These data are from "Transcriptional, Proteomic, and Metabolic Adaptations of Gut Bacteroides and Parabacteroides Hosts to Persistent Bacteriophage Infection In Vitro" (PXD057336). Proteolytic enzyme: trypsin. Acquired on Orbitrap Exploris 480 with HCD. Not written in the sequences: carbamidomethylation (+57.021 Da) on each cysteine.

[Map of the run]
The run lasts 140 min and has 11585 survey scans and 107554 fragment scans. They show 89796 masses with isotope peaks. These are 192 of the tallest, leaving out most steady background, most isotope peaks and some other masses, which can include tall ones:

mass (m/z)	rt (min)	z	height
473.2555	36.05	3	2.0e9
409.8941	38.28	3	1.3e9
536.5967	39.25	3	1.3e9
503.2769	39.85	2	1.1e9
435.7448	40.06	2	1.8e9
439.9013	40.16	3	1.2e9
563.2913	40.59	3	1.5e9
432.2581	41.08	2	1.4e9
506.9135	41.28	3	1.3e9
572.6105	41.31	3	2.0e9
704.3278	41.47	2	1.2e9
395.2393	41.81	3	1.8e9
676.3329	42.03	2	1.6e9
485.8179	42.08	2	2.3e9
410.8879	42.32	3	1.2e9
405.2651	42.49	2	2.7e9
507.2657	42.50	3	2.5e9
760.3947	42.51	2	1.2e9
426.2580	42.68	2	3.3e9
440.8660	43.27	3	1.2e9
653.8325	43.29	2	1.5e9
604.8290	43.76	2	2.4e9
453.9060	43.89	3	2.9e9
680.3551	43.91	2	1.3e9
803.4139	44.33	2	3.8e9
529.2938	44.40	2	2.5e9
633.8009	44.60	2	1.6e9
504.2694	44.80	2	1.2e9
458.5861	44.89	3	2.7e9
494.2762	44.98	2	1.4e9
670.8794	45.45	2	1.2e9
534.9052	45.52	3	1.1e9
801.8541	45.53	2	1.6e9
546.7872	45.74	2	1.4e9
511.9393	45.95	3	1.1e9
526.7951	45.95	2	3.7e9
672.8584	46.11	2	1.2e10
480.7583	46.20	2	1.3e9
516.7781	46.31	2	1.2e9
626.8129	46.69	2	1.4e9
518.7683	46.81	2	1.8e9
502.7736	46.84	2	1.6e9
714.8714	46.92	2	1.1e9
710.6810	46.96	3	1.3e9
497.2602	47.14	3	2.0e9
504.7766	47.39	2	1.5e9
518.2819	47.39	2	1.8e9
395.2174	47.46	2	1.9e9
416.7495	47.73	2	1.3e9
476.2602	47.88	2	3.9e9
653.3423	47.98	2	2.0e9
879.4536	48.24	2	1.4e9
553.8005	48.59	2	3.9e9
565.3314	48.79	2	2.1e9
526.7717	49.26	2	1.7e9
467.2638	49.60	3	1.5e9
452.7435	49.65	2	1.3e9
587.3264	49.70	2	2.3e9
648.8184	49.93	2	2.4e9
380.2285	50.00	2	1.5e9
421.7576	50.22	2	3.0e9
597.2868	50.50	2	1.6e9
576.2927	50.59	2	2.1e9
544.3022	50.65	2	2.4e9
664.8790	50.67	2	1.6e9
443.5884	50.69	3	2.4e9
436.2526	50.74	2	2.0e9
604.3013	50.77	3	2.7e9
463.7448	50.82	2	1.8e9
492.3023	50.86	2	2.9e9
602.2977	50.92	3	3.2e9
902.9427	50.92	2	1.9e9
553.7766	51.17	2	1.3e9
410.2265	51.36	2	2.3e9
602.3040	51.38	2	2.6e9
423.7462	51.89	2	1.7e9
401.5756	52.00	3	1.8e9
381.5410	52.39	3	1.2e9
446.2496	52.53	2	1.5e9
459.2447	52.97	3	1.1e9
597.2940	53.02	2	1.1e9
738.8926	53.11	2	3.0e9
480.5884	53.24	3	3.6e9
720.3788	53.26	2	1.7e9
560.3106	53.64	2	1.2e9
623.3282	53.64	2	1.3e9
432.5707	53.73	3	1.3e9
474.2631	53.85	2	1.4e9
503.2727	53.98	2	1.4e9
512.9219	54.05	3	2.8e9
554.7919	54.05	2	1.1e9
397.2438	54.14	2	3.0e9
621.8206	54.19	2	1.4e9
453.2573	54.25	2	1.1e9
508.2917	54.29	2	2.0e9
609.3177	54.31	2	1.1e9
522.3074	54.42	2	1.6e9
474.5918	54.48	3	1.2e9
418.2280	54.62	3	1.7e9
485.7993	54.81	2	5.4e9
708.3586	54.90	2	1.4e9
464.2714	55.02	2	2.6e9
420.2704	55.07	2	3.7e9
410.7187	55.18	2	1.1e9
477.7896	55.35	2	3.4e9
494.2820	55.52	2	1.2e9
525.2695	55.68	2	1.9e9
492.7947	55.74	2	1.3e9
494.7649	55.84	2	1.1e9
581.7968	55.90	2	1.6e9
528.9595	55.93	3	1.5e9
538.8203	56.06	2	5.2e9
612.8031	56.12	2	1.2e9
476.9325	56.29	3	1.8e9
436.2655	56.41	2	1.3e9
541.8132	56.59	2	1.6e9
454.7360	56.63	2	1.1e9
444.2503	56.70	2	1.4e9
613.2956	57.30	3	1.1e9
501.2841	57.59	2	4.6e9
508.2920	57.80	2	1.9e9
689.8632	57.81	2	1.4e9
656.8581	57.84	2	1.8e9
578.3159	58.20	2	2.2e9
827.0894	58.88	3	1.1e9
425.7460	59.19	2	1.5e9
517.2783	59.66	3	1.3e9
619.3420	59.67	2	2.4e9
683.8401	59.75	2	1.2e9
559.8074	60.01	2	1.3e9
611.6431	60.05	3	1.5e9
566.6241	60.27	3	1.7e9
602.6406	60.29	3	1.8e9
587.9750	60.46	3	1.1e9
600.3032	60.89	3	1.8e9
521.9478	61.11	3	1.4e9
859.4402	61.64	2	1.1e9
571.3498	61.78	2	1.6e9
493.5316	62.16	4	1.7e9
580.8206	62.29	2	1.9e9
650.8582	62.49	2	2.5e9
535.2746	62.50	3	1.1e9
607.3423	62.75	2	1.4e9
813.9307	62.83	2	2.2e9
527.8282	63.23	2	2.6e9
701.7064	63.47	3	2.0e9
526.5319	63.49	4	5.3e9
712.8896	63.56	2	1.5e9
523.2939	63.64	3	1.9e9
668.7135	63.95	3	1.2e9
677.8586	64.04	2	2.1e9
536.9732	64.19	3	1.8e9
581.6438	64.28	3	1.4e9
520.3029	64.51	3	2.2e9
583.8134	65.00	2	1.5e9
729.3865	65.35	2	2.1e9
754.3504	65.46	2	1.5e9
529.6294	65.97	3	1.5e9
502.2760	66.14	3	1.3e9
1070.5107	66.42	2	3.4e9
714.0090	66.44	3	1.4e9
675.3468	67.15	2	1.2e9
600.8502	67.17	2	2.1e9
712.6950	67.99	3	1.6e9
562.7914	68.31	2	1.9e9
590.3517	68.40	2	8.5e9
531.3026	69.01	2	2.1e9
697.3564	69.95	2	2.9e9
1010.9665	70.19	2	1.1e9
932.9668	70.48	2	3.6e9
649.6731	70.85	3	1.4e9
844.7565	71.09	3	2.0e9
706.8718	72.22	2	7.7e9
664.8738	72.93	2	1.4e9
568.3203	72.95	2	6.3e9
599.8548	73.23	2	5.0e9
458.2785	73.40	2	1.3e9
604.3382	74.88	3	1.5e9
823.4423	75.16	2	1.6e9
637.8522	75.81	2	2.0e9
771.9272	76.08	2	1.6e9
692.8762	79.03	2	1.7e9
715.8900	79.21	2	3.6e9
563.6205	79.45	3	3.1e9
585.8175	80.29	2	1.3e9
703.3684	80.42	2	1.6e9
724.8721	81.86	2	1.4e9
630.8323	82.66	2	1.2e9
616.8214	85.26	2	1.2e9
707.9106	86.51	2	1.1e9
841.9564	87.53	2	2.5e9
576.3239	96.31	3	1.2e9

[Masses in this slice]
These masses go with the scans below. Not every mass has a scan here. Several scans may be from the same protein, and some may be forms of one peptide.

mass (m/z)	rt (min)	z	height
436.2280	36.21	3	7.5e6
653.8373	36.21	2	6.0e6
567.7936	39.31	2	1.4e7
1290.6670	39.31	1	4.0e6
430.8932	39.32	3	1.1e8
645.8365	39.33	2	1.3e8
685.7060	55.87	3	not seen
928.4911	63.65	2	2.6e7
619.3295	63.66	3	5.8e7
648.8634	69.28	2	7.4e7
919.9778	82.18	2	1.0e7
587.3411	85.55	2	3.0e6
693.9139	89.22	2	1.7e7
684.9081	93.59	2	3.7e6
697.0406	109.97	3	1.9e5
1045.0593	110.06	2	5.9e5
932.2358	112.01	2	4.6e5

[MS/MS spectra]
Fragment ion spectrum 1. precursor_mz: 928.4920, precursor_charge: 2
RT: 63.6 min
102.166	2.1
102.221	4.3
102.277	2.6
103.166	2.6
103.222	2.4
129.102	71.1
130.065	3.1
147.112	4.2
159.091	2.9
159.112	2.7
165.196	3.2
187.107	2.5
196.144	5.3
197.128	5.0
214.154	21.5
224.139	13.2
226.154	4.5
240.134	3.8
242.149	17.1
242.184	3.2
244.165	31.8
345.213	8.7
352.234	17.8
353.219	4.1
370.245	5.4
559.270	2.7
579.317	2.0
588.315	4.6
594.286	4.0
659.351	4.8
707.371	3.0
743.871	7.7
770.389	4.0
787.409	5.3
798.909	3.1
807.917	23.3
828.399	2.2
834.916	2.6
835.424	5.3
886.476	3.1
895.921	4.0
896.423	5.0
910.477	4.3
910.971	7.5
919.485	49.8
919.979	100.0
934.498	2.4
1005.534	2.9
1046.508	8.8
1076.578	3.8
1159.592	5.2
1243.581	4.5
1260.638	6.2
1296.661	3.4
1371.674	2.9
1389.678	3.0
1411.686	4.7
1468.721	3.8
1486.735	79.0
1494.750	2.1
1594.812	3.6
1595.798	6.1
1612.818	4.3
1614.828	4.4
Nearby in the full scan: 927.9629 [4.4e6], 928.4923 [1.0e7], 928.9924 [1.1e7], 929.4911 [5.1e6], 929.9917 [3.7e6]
Best candidate: QLKPETLCVQAGWTPK
Match confidence: almost certain
Alternatives: none
Ions assigned:
m/z 129.102: y1-H2O
m/z 147.112: y1
m/z 159.091: imm W
m/z 214.154: a2
m/z 224.139: b2-H2O
m/z 226.154: y2-H2O
m/z 242.149: b2
m/z 242.184: int(LK)
m/z 244.165: y2
m/z 345.213: y3
m/z 352.234: b3-H2O
m/z 353.219: b3-NH3
m/z 370.245: b3
m/z 579.317: b5-NH3
m/z 588.315: y5
m/z 659.351: y6
m/z 743.871: y13++
m/z 770.389: y7-NH3
m/z 787.409: y7
m/z 798.909: y14-H2O++
m/z 807.917: y14++
m/z 886.476: y8
m/z 919.485: precursor-H2O++
m/z 919.979: precursor-NH3++
m/z 1046.508: y9
m/z 1159.592: y10
m/z 1260.638: y11
m/z 1371.674: y12-H2O
m/z 1389.678: y12
m/z 1468.721: y13-H2O
m/z 1486.735: y13
m/z 1494.750: b13-NH3
m/z 1594.812: b14-H2O
m/z 1595.798: b14-NH3
m/z 1612.818: b14
m/z 1614.828: y14
Probable second peptide in the scan: SVEKDGYAAVQLGFQDK (2+, m/z 927.96): b2 187.107, b5 559.270, y5 594.286, y6 707.371, y7 835.424, y8 934.498, y9 1005.534, y10 1076.578, y12 1296.661, y13 1411.686

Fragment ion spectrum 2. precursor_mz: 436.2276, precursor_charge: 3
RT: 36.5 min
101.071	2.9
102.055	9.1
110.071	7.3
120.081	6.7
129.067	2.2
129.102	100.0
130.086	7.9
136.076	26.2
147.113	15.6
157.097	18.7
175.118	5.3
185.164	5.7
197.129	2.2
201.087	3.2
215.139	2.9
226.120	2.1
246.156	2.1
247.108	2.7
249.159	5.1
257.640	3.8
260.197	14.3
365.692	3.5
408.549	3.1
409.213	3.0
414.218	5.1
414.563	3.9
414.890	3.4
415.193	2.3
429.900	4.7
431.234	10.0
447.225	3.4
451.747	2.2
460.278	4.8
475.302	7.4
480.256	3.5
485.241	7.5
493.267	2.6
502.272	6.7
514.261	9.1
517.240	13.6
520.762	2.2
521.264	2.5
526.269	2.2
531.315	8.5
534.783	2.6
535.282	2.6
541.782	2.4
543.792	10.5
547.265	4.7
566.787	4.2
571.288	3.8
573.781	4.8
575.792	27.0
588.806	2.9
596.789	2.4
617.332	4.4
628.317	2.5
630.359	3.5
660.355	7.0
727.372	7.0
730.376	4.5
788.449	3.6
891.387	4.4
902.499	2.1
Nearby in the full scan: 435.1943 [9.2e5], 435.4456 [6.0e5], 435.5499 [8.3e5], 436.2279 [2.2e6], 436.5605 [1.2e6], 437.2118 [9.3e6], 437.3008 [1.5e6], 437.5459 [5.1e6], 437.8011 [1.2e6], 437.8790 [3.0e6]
Best candidate: GVM(+15.99)TNKEAAELK
Match confidence: almost certain
Alternatives: none
Ions assigned:
m/z 102.055: imm E
m/z 129.102: a2
m/z 130.086: y1-NH3
m/z 147.113: y1
m/z 157.097: b2
m/z 201.087: int(EA)
m/z 247.108: int(VM(+15.99))
m/z 260.197: y2
m/z 415.193: b8-H2O++
m/z 451.747: y8++
m/z 460.278: y4
m/z 493.267: y9-H2O++
m/z 502.272: y9++
m/z 531.315: y5
m/z 543.792: y10-CH4SO++
m/z 566.787: y10-H2O++
m/z 575.792: y10++
m/z 660.355: y6
m/z 788.449: y7
m/z 902.499: y8

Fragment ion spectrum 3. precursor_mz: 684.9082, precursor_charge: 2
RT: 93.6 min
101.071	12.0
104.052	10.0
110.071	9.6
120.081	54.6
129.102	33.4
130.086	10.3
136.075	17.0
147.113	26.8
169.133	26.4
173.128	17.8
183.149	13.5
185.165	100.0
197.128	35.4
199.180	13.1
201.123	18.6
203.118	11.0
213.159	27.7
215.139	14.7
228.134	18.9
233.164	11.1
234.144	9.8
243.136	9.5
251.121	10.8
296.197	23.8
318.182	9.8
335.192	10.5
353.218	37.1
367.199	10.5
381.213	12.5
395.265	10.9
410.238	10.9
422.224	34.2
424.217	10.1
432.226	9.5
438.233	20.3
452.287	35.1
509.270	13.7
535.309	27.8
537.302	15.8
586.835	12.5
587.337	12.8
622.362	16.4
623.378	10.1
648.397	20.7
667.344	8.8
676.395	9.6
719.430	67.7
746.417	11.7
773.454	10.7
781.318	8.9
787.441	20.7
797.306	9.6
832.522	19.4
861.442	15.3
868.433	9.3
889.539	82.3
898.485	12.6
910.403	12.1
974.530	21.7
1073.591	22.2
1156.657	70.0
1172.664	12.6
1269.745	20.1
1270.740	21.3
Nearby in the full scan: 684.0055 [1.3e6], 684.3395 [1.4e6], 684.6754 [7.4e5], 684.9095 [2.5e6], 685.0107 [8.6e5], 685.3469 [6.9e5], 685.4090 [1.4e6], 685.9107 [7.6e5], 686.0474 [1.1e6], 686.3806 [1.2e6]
Best candidate: VIN(-17.03)GLGIAIISTSK
Match confidence: more likely than not
Alternatives: none
Ions assigned:
m/z 129.102: y1-H2O
m/z 130.086: y1-NH3
m/z 147.113: y1
m/z 173.128: int(IS-CO)
m/z 185.165: a2
m/z 201.123: int(IS)
m/z 213.159: b2
m/z 228.134: int(GLG)
m/z 234.144: y2
m/z 335.192: y3
m/z 367.199: b4
m/z 381.213: int(IN(-17.03)GL)
m/z 422.224: y4
m/z 535.309: y5
m/z 537.302: b6
m/z 648.397: y6
m/z 676.395: precursor-NH3++
m/z 719.430: y7
m/z 832.522: y8
m/z 889.539: y9
m/z 1156.657: y12
m/z 1269.745: y13
m/z 1270.740: y13 M+1

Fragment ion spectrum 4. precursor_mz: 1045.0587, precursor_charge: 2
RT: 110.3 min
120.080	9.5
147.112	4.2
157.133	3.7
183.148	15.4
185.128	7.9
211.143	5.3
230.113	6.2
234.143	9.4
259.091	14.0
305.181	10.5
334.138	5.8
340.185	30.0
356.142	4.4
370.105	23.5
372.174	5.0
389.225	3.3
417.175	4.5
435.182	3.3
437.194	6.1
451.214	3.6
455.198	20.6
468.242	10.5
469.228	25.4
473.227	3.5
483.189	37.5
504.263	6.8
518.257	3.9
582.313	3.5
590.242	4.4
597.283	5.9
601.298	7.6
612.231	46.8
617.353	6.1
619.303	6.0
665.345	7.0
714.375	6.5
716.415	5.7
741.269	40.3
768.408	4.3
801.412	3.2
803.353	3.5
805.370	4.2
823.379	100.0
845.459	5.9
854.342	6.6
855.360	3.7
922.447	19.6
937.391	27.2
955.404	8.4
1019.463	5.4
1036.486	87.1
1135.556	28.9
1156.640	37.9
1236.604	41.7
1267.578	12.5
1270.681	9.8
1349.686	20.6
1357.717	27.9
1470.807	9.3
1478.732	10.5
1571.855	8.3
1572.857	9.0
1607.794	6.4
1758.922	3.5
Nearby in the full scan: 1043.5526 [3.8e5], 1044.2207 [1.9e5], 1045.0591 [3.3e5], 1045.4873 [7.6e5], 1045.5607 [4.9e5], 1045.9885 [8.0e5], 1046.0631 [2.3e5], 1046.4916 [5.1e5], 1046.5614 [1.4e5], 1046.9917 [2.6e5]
Best candidate: ALFGETISNPTLEVLDIEK
Match confidence: almost certain
Alternatives: none
Ions assigned:
m/z 120.080: imm F
m/z 147.112: y1
m/z 157.133: a2
m/z 185.128: b2
m/z 389.225: b4
m/z 504.263: y4
m/z 518.257: b5
m/z 601.298: b6-H2O
m/z 617.353: y5
m/z 619.303: b6
m/z 714.375: b7-H2O
m/z 716.415: y6
m/z 801.412: b8-H2O
m/z 845.459: y7
m/z 1156.640: y10
m/z 1270.681: y11
m/z 1357.717: y12
m/z 1470.807: y13
m/z 1571.855: y14
m/z 1572.857: y14 M+1

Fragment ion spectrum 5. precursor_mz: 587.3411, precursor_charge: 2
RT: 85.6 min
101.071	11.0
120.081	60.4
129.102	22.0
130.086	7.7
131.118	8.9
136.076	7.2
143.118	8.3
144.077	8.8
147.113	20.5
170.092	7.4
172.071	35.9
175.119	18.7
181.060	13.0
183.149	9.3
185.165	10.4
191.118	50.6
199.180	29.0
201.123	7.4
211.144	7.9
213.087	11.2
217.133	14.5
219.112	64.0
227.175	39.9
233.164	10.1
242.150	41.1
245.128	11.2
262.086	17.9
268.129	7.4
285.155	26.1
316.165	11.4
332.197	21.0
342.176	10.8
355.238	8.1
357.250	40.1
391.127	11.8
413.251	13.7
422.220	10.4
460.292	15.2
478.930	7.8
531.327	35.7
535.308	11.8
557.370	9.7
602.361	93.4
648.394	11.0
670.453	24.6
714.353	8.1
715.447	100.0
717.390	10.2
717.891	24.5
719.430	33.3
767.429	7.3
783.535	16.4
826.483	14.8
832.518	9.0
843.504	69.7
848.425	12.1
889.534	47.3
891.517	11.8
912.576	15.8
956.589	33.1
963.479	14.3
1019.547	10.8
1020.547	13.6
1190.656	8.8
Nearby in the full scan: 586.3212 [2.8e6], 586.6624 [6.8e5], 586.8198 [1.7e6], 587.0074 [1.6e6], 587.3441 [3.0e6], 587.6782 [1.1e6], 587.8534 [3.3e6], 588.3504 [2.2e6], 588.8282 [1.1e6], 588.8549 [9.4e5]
Best candidate: NGLGIAIISTSK
Match confidence: almost certain
Alternatives: none
Ions assigned:
m/z 129.102: y1-H2O
m/z 130.086: y1-NH3
m/z 144.077: a2
m/z 147.113: y1
m/z 172.071: b2
m/z 268.129: b3-NH3
m/z 285.155: b3
m/z 342.176: b4
m/z 422.220: y4
m/z 535.308: y5
m/z 648.394: y6
m/z 719.430: y7
m/z 832.518: y8
m/z 889.534: y9

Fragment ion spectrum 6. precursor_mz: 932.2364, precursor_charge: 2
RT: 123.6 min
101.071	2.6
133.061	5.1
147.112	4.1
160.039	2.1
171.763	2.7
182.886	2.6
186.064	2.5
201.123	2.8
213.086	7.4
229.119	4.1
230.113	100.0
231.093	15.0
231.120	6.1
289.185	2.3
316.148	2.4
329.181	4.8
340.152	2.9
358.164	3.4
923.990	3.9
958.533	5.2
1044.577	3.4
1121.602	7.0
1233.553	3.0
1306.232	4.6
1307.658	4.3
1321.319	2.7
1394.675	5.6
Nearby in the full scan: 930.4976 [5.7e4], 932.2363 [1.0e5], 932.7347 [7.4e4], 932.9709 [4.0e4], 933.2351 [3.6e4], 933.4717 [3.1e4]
Best candidate: unknown

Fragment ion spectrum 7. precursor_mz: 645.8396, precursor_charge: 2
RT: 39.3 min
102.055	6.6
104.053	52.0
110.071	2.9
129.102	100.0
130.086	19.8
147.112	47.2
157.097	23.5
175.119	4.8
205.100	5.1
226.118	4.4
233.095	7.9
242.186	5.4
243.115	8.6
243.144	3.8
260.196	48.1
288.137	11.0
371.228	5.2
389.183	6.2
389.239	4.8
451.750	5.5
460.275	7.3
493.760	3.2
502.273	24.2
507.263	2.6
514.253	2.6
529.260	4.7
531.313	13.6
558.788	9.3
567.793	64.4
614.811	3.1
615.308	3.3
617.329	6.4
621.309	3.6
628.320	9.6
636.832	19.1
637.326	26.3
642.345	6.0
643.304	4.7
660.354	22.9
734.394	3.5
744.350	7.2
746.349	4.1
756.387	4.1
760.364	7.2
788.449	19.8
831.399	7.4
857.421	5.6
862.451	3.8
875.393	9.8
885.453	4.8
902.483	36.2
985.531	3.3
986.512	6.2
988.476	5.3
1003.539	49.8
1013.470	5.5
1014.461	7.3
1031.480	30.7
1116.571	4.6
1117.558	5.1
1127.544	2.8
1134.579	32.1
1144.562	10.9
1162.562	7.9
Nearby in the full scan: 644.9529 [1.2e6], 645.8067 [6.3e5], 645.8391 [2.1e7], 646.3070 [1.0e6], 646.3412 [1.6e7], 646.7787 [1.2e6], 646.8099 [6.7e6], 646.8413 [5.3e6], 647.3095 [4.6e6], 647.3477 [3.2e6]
Relative to scan 2, the neutral mass is about 16.00 Da lighter. The peaks in common include that scan's y1, y2, y4, y5, y6, y7, y8++ and y9++. Shifted by that mass, divided by the ion's charge: scan 2's y10++ to 567.793.
Best candidate: GVMTNKEAAELK
Match confidence: almost certain
Alternatives: none
Ions assigned:
m/z 102.055: imm E
m/z 104.053: imm M
m/z 129.102: a2
m/z 130.086: y1-NH3
m/z 147.112: y1
m/z 157.097: b2
m/z 205.100: int(MT-CO)
m/z 233.095: int(MT)
m/z 242.186: y2-H2O
m/z 243.144: int(NK)
m/z 260.196: y2
m/z 288.137: b3
m/z 371.228: y3-H2O
m/z 389.183: b4
m/z 389.239: y3
m/z 451.750: y8++
m/z 460.275: y4
m/z 493.760: y9-NH3++
m/z 502.273: y9++
m/z 531.313: y5
m/z 558.788: y10-H2O++
m/z 567.793: y10++
m/z 617.329: y11++
m/z 636.832: precursor-H2O++
m/z 637.326: precursor-NH3++
m/z 642.345: y6-H2O
m/z 660.354: y6
m/z 760.364: b7
m/z 788.449: y7
m/z 831.399: b8
m/z 985.531: y9-H2O
m/z 986.512: y9-NH3
m/z 1003.539: y9
m/z 1013.470: b10-H2O
m/z 1014.461: b10-NH3
m/z 1031.480: b10
m/z 1116.571: y10-H2O
m/z 1117.558: y10-NH3
m/z 1127.544: b11-NH3
m/z 1134.579: y10
m/z 1144.562: b11

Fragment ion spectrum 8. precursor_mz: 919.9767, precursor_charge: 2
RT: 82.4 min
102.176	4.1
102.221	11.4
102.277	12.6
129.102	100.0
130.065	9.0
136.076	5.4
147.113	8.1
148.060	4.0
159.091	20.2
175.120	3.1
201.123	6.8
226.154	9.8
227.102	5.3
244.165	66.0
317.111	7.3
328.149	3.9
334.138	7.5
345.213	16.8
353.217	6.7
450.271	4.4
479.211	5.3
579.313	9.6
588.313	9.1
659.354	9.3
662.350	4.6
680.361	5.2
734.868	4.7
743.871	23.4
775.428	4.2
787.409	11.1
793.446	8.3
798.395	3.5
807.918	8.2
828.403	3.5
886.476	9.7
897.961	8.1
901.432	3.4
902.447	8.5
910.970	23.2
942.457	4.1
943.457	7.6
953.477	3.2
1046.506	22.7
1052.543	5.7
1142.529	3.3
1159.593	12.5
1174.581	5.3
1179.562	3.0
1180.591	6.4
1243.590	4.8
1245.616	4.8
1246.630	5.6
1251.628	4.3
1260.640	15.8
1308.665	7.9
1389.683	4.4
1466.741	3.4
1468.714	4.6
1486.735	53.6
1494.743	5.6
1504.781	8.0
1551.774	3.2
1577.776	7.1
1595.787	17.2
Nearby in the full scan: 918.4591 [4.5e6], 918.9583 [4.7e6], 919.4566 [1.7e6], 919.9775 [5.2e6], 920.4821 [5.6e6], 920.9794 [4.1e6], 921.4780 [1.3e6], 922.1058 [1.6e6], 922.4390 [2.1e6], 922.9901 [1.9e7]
Compared with scan 1, this peptide measures about 17.03 Da lighter. Recurring here: scan 1's y8, y9, y10, y11, y12, y13, y13++ and y14++. Shifted by that mass: scan 1's b3 to 353.217, b14 to 1595.787.
Best candidate: (-17.03)-QLKPETLCVQAGWTPK
Match confidence: almost certain
Alternatives: none
Ions assigned:
m/z 129.102: y1-H2O
m/z 147.113: y1
m/z 159.091: imm W
m/z 226.154: y2-H2O
m/z 227.102: int(PE)
m/z 244.165: y2
m/z 328.149: int(PET)
m/z 345.213: y3
m/z 353.217: b3
m/z 450.271: b4
m/z 579.313: b5
m/z 588.313: y5
m/z 659.354: y6
m/z 662.350: b6-H2O
m/z 680.361: b6
m/z 734.868: y13-H2O++
m/z 743.871: y13++
m/z 775.428: b7-H2O
m/z 787.409: y7
m/z 793.446: b7
m/z 798.395: b14++
m/z 807.918: y14++
m/z 886.476: y8
m/z 910.970: precursor-H2O++
m/z 953.477: b8
m/z 1046.506: y9
m/z 1052.543: b9
m/z 1159.593: y10
m/z 1251.628: b11
m/z 1260.640: y11
m/z 1308.665: b12
m/z 1389.683: y12
m/z 1466.741: a13
m/z 1468.714: y13-H2O
m/z 1486.735: y13
m/z 1494.743: b13
m/z 1577.776: b14-H2O
m/z 1595.787: b14

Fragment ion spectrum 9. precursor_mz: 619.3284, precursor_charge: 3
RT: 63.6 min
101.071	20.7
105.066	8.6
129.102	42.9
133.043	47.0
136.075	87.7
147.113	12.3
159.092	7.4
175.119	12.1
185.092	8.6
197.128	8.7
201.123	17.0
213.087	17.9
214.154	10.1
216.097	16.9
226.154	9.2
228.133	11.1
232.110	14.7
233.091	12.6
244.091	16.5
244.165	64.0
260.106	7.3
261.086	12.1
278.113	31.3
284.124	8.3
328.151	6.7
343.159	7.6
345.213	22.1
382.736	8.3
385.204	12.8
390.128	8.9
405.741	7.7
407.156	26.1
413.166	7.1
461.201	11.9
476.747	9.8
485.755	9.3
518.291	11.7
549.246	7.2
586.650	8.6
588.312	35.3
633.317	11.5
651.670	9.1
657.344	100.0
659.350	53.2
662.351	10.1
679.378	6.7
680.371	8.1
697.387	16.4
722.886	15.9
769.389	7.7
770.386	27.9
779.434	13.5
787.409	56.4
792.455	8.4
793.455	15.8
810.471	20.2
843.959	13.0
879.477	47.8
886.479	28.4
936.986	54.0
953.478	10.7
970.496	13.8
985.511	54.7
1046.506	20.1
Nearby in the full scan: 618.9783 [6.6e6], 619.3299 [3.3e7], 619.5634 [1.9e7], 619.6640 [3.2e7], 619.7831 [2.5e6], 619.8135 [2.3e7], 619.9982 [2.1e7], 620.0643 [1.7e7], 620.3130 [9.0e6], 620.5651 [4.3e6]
The same neutral mass as scan 1, at another charge and at about the same time. Shared peaks include scan 1's y1, y2, y3, y5, y6, y7, y8 and y9.
Best candidate: QLKPETLCVQAGWTPK
Match confidence: almost certain
Alternatives: none
Ions assigned:
m/z 101.071: a1
m/z 129.102: y1-H2O
m/z 133.043: imm C(cam)
m/z 147.113: y1
m/z 159.092: imm W
m/z 214.154: a2
m/z 226.154: y2-H2O
m/z 244.165: y2
m/z 328.151: int(PET)
m/z 345.213: y3
m/z 385.204: y7-H2O++
m/z 405.741: b7++
m/z 476.747: b8-H2O++
m/z 485.755: b8++
m/z 588.312: y5
m/z 659.350: y6
m/z 679.378: b6-H2O
m/z 697.387: b6
m/z 770.386: y7-NH3
m/z 787.409: y7
m/z 792.455: b7-H2O
m/z 810.471: b7
m/z 886.479: y8
m/z 953.478: b8-NH3
m/z 970.496: b8
m/z 1046.506: y9

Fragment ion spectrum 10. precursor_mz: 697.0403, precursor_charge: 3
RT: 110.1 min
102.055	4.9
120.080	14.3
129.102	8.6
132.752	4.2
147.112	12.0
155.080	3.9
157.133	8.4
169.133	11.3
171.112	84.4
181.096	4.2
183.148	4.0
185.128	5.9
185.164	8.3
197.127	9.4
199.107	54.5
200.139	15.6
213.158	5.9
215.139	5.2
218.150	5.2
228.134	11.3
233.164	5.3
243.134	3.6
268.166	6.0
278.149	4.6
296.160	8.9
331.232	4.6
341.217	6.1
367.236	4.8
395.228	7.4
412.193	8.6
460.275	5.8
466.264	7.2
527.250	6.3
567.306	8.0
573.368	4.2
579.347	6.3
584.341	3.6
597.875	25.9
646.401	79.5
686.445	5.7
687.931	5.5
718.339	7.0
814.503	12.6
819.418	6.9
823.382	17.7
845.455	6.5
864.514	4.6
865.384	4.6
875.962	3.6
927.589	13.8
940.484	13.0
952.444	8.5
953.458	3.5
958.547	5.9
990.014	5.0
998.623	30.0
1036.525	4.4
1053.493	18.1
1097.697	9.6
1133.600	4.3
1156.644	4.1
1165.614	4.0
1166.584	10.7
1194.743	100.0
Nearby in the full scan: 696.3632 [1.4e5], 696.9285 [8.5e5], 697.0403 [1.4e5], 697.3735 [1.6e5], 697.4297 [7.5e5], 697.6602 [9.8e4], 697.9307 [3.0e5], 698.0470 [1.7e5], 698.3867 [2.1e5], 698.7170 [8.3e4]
The same neutral mass as scan 4, in a different charge state and at about the same time. Shared peaks include that scan's b2, y1, y7 and y10.
Best candidate: ALFGETISNPTLEVLDIEK
Match confidence: highly likely
Alternatives: none
Ions assigned:
m/z 102.055: imm E
m/z 120.080: imm F
m/z 129.102: y1-H2O
m/z 147.112: y1
m/z 157.133: a2
m/z 185.128: b2
m/z 819.418: b8
m/z 845.455: y7
m/z 958.547: y8
m/z 1156.644: y10
Probable second peptide in the scan: TPPVAIQLLELAK (2+, m/z 696.93): b2 199.107, y2 218.150, b3 296.160, y3 331.232, b4 395.228, y4 460.275, b5 466.264, b6 579.347, y6 686.445, y7 814.503, y8 927.589, y9 998.623, y10 1097.697, y11 1194.743

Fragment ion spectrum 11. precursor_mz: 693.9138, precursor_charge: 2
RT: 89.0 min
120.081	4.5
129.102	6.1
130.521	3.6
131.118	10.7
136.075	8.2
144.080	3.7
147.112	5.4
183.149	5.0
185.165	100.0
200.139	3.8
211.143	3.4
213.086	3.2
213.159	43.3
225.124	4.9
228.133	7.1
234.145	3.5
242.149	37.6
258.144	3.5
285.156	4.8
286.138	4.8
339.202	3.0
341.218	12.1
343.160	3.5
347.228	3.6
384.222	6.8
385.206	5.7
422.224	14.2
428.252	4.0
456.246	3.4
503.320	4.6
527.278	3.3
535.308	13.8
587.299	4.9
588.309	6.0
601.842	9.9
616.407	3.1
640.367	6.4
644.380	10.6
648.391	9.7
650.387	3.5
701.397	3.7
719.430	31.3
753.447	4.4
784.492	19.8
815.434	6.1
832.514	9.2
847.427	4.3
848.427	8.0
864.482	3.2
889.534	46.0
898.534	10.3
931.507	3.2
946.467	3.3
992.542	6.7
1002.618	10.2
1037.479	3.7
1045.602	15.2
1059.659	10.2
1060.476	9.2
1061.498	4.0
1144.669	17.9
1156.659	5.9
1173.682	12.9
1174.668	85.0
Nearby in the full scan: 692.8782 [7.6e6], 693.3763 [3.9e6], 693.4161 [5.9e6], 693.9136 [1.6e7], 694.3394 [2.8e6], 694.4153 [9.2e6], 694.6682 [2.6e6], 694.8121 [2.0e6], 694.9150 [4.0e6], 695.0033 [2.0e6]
Relative to scan 5, the neutral mass is about 213.15 Da heavier. The peaks in common include scan 5's y1, y4, y5, y6, y7, y8 and y9. Shifted by that mass: scan 5's b2 to 385.206 (b4 here).
Best candidate: VIN(+0.98)GLGIAIISTSK
Match confidence: almost certain
Alternatives: none
Ions assigned:
m/z 129.102: y1-H2O
m/z 147.112: y1
m/z 185.165: a2
m/z 213.159: b2
m/z 228.133: int(GLG)
m/z 234.145: y2
m/z 242.149: int(GIA)
m/z 286.138: int(IN(+0.98)G)
m/z 341.218: int(GLGI)
m/z 343.160: int(N(+0.98)GLG)
m/z 385.206: b4
m/z 422.224: y4
m/z 535.308: y5
m/z 644.380: y13++
m/z 648.391: y6
m/z 650.387: b7-H2O
m/z 719.430: y7
m/z 832.514: y8
m/z 889.534: y9
m/z 1002.618: y10
m/z 1156.659: y12-H2O
m/z 1174.668: y12

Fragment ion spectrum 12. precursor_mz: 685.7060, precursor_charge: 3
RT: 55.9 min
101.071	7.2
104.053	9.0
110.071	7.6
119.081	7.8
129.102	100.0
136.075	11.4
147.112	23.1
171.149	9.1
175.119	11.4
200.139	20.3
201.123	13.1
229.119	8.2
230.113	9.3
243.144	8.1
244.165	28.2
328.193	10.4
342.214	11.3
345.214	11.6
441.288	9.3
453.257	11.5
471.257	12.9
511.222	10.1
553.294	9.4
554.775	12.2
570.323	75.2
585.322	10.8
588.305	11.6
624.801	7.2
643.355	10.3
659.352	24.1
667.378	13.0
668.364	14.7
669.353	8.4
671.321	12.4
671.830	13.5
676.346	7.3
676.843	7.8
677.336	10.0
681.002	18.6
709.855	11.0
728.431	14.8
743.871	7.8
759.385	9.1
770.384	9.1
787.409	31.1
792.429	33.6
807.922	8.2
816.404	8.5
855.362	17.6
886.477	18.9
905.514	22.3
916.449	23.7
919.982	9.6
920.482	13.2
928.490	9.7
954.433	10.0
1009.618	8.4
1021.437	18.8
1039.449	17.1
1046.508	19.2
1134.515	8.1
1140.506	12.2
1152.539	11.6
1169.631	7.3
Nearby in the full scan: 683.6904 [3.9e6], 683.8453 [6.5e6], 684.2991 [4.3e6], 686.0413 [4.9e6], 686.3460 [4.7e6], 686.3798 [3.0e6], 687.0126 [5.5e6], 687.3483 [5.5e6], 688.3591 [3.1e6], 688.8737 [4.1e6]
Relative to scan 1, this peptide measures about 199.13 Da heavier. Shared peaks include that scan's y3, y5, y6, y7, y8, y9, y13++ and y14++.
Best candidate: AKQLKPETLCVQAGWTPK
Match confidence: almost certain
Alternatives: none
Ions assigned:
m/z 101.071: imm Q
m/z 129.102: y1-H2O
m/z 147.112: y1
m/z 200.139: b2
m/z 244.165: y2
m/z 328.193: b3
m/z 345.214: y3
m/z 441.288: b4
m/z 585.322: b10++
m/z 588.305: y5
m/z 659.352: y6
m/z 743.871: y13++
m/z 770.384: y7-NH3
m/z 787.409: y7
m/z 807.922: y14++
m/z 886.477: y8
m/z 919.982: y16-NH3++
m/z 920.482: y16-NH3++ M+1
m/z 928.490: y16++
m/z 1046.508: y9
m/z 1169.631: b10
Probable second peptide in the scan: VVEHECTPSILGM(+15.99)VDKVK (3+, m/z 686.35): y7 792.429, b7 855.362, y8 905.514, b9 1039.449, b10 1152.539

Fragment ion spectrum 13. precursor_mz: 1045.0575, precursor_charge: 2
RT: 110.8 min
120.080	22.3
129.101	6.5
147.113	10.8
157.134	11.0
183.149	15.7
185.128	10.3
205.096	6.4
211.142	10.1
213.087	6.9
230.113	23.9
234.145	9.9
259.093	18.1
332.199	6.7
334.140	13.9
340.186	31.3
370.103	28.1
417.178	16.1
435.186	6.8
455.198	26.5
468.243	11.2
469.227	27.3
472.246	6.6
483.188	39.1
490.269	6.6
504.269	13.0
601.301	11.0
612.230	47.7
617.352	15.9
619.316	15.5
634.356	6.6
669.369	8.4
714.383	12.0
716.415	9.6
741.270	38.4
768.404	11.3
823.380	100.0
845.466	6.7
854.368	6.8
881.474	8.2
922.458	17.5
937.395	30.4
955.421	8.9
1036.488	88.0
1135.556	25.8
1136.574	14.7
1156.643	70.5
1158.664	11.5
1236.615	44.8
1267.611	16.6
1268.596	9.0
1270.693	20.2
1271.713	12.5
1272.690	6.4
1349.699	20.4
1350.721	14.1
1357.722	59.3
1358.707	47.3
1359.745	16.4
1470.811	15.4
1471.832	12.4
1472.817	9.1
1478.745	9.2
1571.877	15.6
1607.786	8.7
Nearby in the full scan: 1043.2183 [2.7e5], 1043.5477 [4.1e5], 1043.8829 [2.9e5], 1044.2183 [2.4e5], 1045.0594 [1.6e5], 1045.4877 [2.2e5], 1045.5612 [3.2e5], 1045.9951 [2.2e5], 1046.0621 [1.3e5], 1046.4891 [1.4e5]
Same neutral mass as scan 10, in a different charge state. Shared peaks include that scan's b2, y1, y7 and y10.
Best candidate: ALFGETISNPTLEVLDIEK
Match confidence: almost certain
Alternatives: none
Ions assigned:
m/z 120.080: imm F
m/z 129.101: y1-H2O
m/z 147.113: y1
m/z 157.134: a2
m/z 185.128: b2
m/z 332.199: b3
m/z 334.140: int(FGE)
m/z 435.186: int(FGET)
m/z 504.269: y4
m/z 601.301: b6-H2O
m/z 617.352: y5
m/z 619.316: b6
m/z 714.383: b7-H2O
m/z 716.415: y6
m/z 845.466: y7
m/z 1156.643: y10
m/z 1270.693: y11
m/z 1357.722: y12
m/z 1470.811: y13
m/z 1571.877: y14

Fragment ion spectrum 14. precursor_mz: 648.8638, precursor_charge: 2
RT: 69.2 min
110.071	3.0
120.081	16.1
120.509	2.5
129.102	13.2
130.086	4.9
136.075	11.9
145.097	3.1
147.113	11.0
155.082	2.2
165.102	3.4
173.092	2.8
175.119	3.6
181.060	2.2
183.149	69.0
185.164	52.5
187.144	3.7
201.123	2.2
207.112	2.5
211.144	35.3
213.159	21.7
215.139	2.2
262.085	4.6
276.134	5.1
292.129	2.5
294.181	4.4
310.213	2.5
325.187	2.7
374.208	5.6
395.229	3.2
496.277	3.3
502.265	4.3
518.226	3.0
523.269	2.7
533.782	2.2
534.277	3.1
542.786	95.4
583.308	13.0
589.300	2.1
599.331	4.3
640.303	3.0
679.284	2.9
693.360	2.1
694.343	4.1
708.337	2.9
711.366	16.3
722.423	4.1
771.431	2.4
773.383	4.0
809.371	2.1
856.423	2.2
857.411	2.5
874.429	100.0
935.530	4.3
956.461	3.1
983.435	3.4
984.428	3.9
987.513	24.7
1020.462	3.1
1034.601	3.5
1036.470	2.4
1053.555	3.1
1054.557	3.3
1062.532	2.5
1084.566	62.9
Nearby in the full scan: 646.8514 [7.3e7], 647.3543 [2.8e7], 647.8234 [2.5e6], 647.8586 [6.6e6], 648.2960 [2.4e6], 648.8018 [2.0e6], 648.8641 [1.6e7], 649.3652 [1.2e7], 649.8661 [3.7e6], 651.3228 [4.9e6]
Best candidate: VLPIYQSTTFK
Match confidence: almost certain
Alternatives: none
Ions assigned:
m/z 120.081: imm F
m/z 129.102: y1-H2O
m/z 130.086: y1-NH3
m/z 136.075: imm Y
m/z 147.113: y1
m/z 183.149: int(LP-CO)
m/z 185.164: a2
m/z 211.144: int(LP)
m/z 213.159: b2
m/z 292.129: int(YQ)
m/z 294.181: y2
m/z 310.213: b3
m/z 374.208: int(PIY)
m/z 395.229: y3
m/z 496.277: y4
m/z 502.265: int(PIYQ)
m/z 533.782: y9-H2O++
m/z 534.277: y9-NH3++
m/z 542.786: y9++
m/z 583.308: y5
m/z 589.300: int(PIYQS)
m/z 599.331: y10++
m/z 693.360: y6-H2O
m/z 694.343: y6-NH3
m/z 711.366: y6
m/z 856.423: y7-H2O
m/z 857.411: y7-NH3
m/z 874.429: y7
m/z 987.513: y8
m/z 1084.566: y9

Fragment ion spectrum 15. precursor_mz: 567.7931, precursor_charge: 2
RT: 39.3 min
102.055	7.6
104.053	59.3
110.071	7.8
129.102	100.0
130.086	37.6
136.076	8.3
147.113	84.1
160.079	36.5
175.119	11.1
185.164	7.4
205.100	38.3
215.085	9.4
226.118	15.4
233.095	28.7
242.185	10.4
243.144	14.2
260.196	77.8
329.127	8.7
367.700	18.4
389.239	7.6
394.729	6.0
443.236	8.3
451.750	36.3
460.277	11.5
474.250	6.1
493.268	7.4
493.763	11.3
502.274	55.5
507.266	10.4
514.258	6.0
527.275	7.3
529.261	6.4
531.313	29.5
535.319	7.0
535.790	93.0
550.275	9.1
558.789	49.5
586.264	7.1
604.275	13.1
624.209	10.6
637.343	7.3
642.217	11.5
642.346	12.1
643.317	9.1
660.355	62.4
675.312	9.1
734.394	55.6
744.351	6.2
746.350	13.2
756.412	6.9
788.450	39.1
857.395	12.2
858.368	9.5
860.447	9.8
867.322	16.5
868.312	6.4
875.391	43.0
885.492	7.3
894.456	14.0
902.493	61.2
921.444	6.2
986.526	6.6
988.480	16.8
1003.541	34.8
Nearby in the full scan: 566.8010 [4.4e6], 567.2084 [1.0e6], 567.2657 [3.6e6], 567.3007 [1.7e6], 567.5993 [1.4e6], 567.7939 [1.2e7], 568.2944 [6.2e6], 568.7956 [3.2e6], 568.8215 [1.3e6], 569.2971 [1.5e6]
Against scan 7, the neutral mass is about 156.09 Da lighter. The two peak together, so the shorter may have broken off the longer in the ion source. The peaks in common include scan 7's y3, y4, y5, y6, y7, y8++, y9 and y9++. Moved by the same mass: scan 7's b4 to 233.095 (b2 here), b7 to 604.275 (b5 here), b8 to 675.312 (b6 here), b10 to 875.391 (b8 here), b11 to 988.480 (b9 here).
Best candidate: MTNKEAAELK
Match confidence: almost certain
Alternatives: none
Ions assigned:
m/z 102.055: imm E
m/z 104.053: imm M
m/z 129.102: y1-H2O
m/z 130.086: y1-NH3
m/z 147.113: y1
m/z 205.100: a2
m/z 215.085: b2-H2O
m/z 233.095: b2
m/z 242.185: y2-H2O
m/z 243.144: int(NK)
m/z 260.196: y2
m/z 329.127: b3-H2O
m/z 389.239: y3
m/z 394.729: y7++
m/z 443.236: y8-NH3++
m/z 451.750: y8++
m/z 460.277: y4
m/z 493.268: y9-H2O++
m/z 493.763: y9-NH3++
m/z 502.274: y9++
m/z 531.313: y5
m/z 558.789: precursor-H2O++
m/z 586.264: b5-H2O
m/z 604.275: b5
m/z 642.346: y6-H2O
m/z 660.355: y6
m/z 675.312: b6
m/z 746.350: b7
m/z 788.450: y7
m/z 858.368: b8-NH3
m/z 875.391: b8
m/z 902.493: y8
m/z 988.480: b9
m/z 1003.541: y9

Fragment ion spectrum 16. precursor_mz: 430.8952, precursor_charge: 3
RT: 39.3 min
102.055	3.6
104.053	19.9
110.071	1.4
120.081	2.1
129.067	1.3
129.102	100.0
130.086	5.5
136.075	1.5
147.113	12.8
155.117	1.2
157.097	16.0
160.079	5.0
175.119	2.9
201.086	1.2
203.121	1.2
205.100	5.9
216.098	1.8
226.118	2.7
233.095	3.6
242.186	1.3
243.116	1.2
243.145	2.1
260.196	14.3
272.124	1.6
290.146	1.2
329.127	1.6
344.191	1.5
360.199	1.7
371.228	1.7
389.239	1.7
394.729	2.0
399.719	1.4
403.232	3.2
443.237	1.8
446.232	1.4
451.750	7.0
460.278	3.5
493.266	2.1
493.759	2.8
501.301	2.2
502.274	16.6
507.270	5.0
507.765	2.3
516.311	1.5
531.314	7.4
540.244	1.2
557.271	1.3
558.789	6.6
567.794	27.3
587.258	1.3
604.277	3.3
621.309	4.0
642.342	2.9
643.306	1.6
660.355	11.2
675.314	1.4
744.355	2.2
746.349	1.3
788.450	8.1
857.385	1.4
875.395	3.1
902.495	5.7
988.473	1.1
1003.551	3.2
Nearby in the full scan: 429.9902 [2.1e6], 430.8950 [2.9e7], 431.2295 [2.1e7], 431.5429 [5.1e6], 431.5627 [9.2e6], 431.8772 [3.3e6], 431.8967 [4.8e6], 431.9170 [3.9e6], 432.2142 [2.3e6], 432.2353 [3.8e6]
Same neutral mass as scan 7, in a different charge state and at about the same time. Recurring here: scan 7's y3, y4, y5, y6, y7, y8++, y9++ and y10++.
Best candidate: GVMTNKEAAELK
Match confidence: almost certain
Alternatives: none
Ions assigned:
m/z 102.055: imm E
m/z 104.053: imm M
m/z 129.102: a2
m/z 130.086: y1-NH3
m/z 147.113: y1
m/z 157.097: b2
m/z 201.086: int(EA)
m/z 205.100: int(MT-CO)
m/z 216.098: int(TN)
m/z 233.095: int(MT)
m/z 242.186: y2-H2O
m/z 243.145: int(NK)
m/z 260.196: y2
m/z 272.124: int(EAA)
m/z 344.191: int(TNK)
m/z 371.228: y3-H2O
m/z 389.239: y3
m/z 394.729: y7++
m/z 443.237: y8-NH3++
m/z 451.750: y8++
m/z 460.278: y4
m/z 493.266: y9-H2O++
m/z 493.759: y9-NH3++
m/z 502.274: y9++
m/z 531.314: y5
m/z 558.789: y10-H2O++
m/z 567.794: y10++
m/z 642.342: y6-H2O
m/z 660.355: y6
m/z 788.450: y7
m/z 902.495: y8

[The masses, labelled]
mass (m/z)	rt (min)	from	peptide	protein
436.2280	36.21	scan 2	GVM(+15.99)TNKEAAELK	rpsH
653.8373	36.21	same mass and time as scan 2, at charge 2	GVM(+15.99)TNKEAAELK	rpsH
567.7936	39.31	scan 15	MTNKEAAELK	rpsH
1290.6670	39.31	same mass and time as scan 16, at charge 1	GVMTNKEAAELK	rpsH
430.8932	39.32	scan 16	GVMTNKEAAELK	rpsH
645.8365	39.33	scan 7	GVMTNKEAAELK	rpsH
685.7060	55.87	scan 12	AKQLKPETLCVQAGWTPK	O-acetylhomoserine aminocarboxypropyltransferase/cysteine synthase (A0A3E4KQE8)
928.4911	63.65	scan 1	QLKPETLCVQAGWTPK	O-acetylhomoserine aminocarboxypropyltransferase/cysteine synthase (A0A3E4KQE8)
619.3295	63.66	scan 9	QLKPETLCVQAGWTPK	O-acetylhomoserine aminocarboxypropyltransferase/cysteine synthase (A0A3E4KQE8)
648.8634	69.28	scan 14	VLPIYQSTTFK	O-acetylhomoserine aminocarboxypropyltransferase/cysteine synthase (A0A3E4KQE8)
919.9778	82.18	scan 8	(-17.03)-QLKPETLCVQAGWTPK	O-acetylhomoserine aminocarboxypropyltransferase/cysteine synthase (A0A3E4KQE8)
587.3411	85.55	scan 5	NGLGIAIISTSK	rpsH
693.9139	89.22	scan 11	VIN(+0.98)GLGIAIISTSK	rpsH
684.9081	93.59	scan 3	VIN(-17.03)GLGIAIISTSK (uncertain)	rpsH, if the peptide is right
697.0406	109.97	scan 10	ALFGETISNPTLEVLDIEK	O-acetylhomoserine aminocarboxypropyltransferase/cysteine synthase (A0A3E4KQE8)
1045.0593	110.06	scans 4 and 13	ALFGETISNPTLEVLDIEK	O-acetylhomoserine aminocarboxypropyltransferase/cysteine synthase (A0A3E4KQE8)
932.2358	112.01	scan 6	no label	-

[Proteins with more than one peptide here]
- Scans 1, 4, 8, 9, 10, 12, 13 and 14: 4 peptides of O-acetylhomoserine aminocarboxypropyltransferase/cysteine synthase (DWX27_17715, A0A3E4KQE8, Bacteroides intestinalis). These scans cover residues 2-19, 25-35 and 150-168 of its 426 residues.
- Scans 2, 5, 7, 11, 15 and 16: 4 peptides of Small ribosomal subunit protein uS8 (rpsH, A0A139L2R7, Bacteroides intestinalis). These scans cover residues 96-121 of its 131 residues. Scan 3 may belong here too.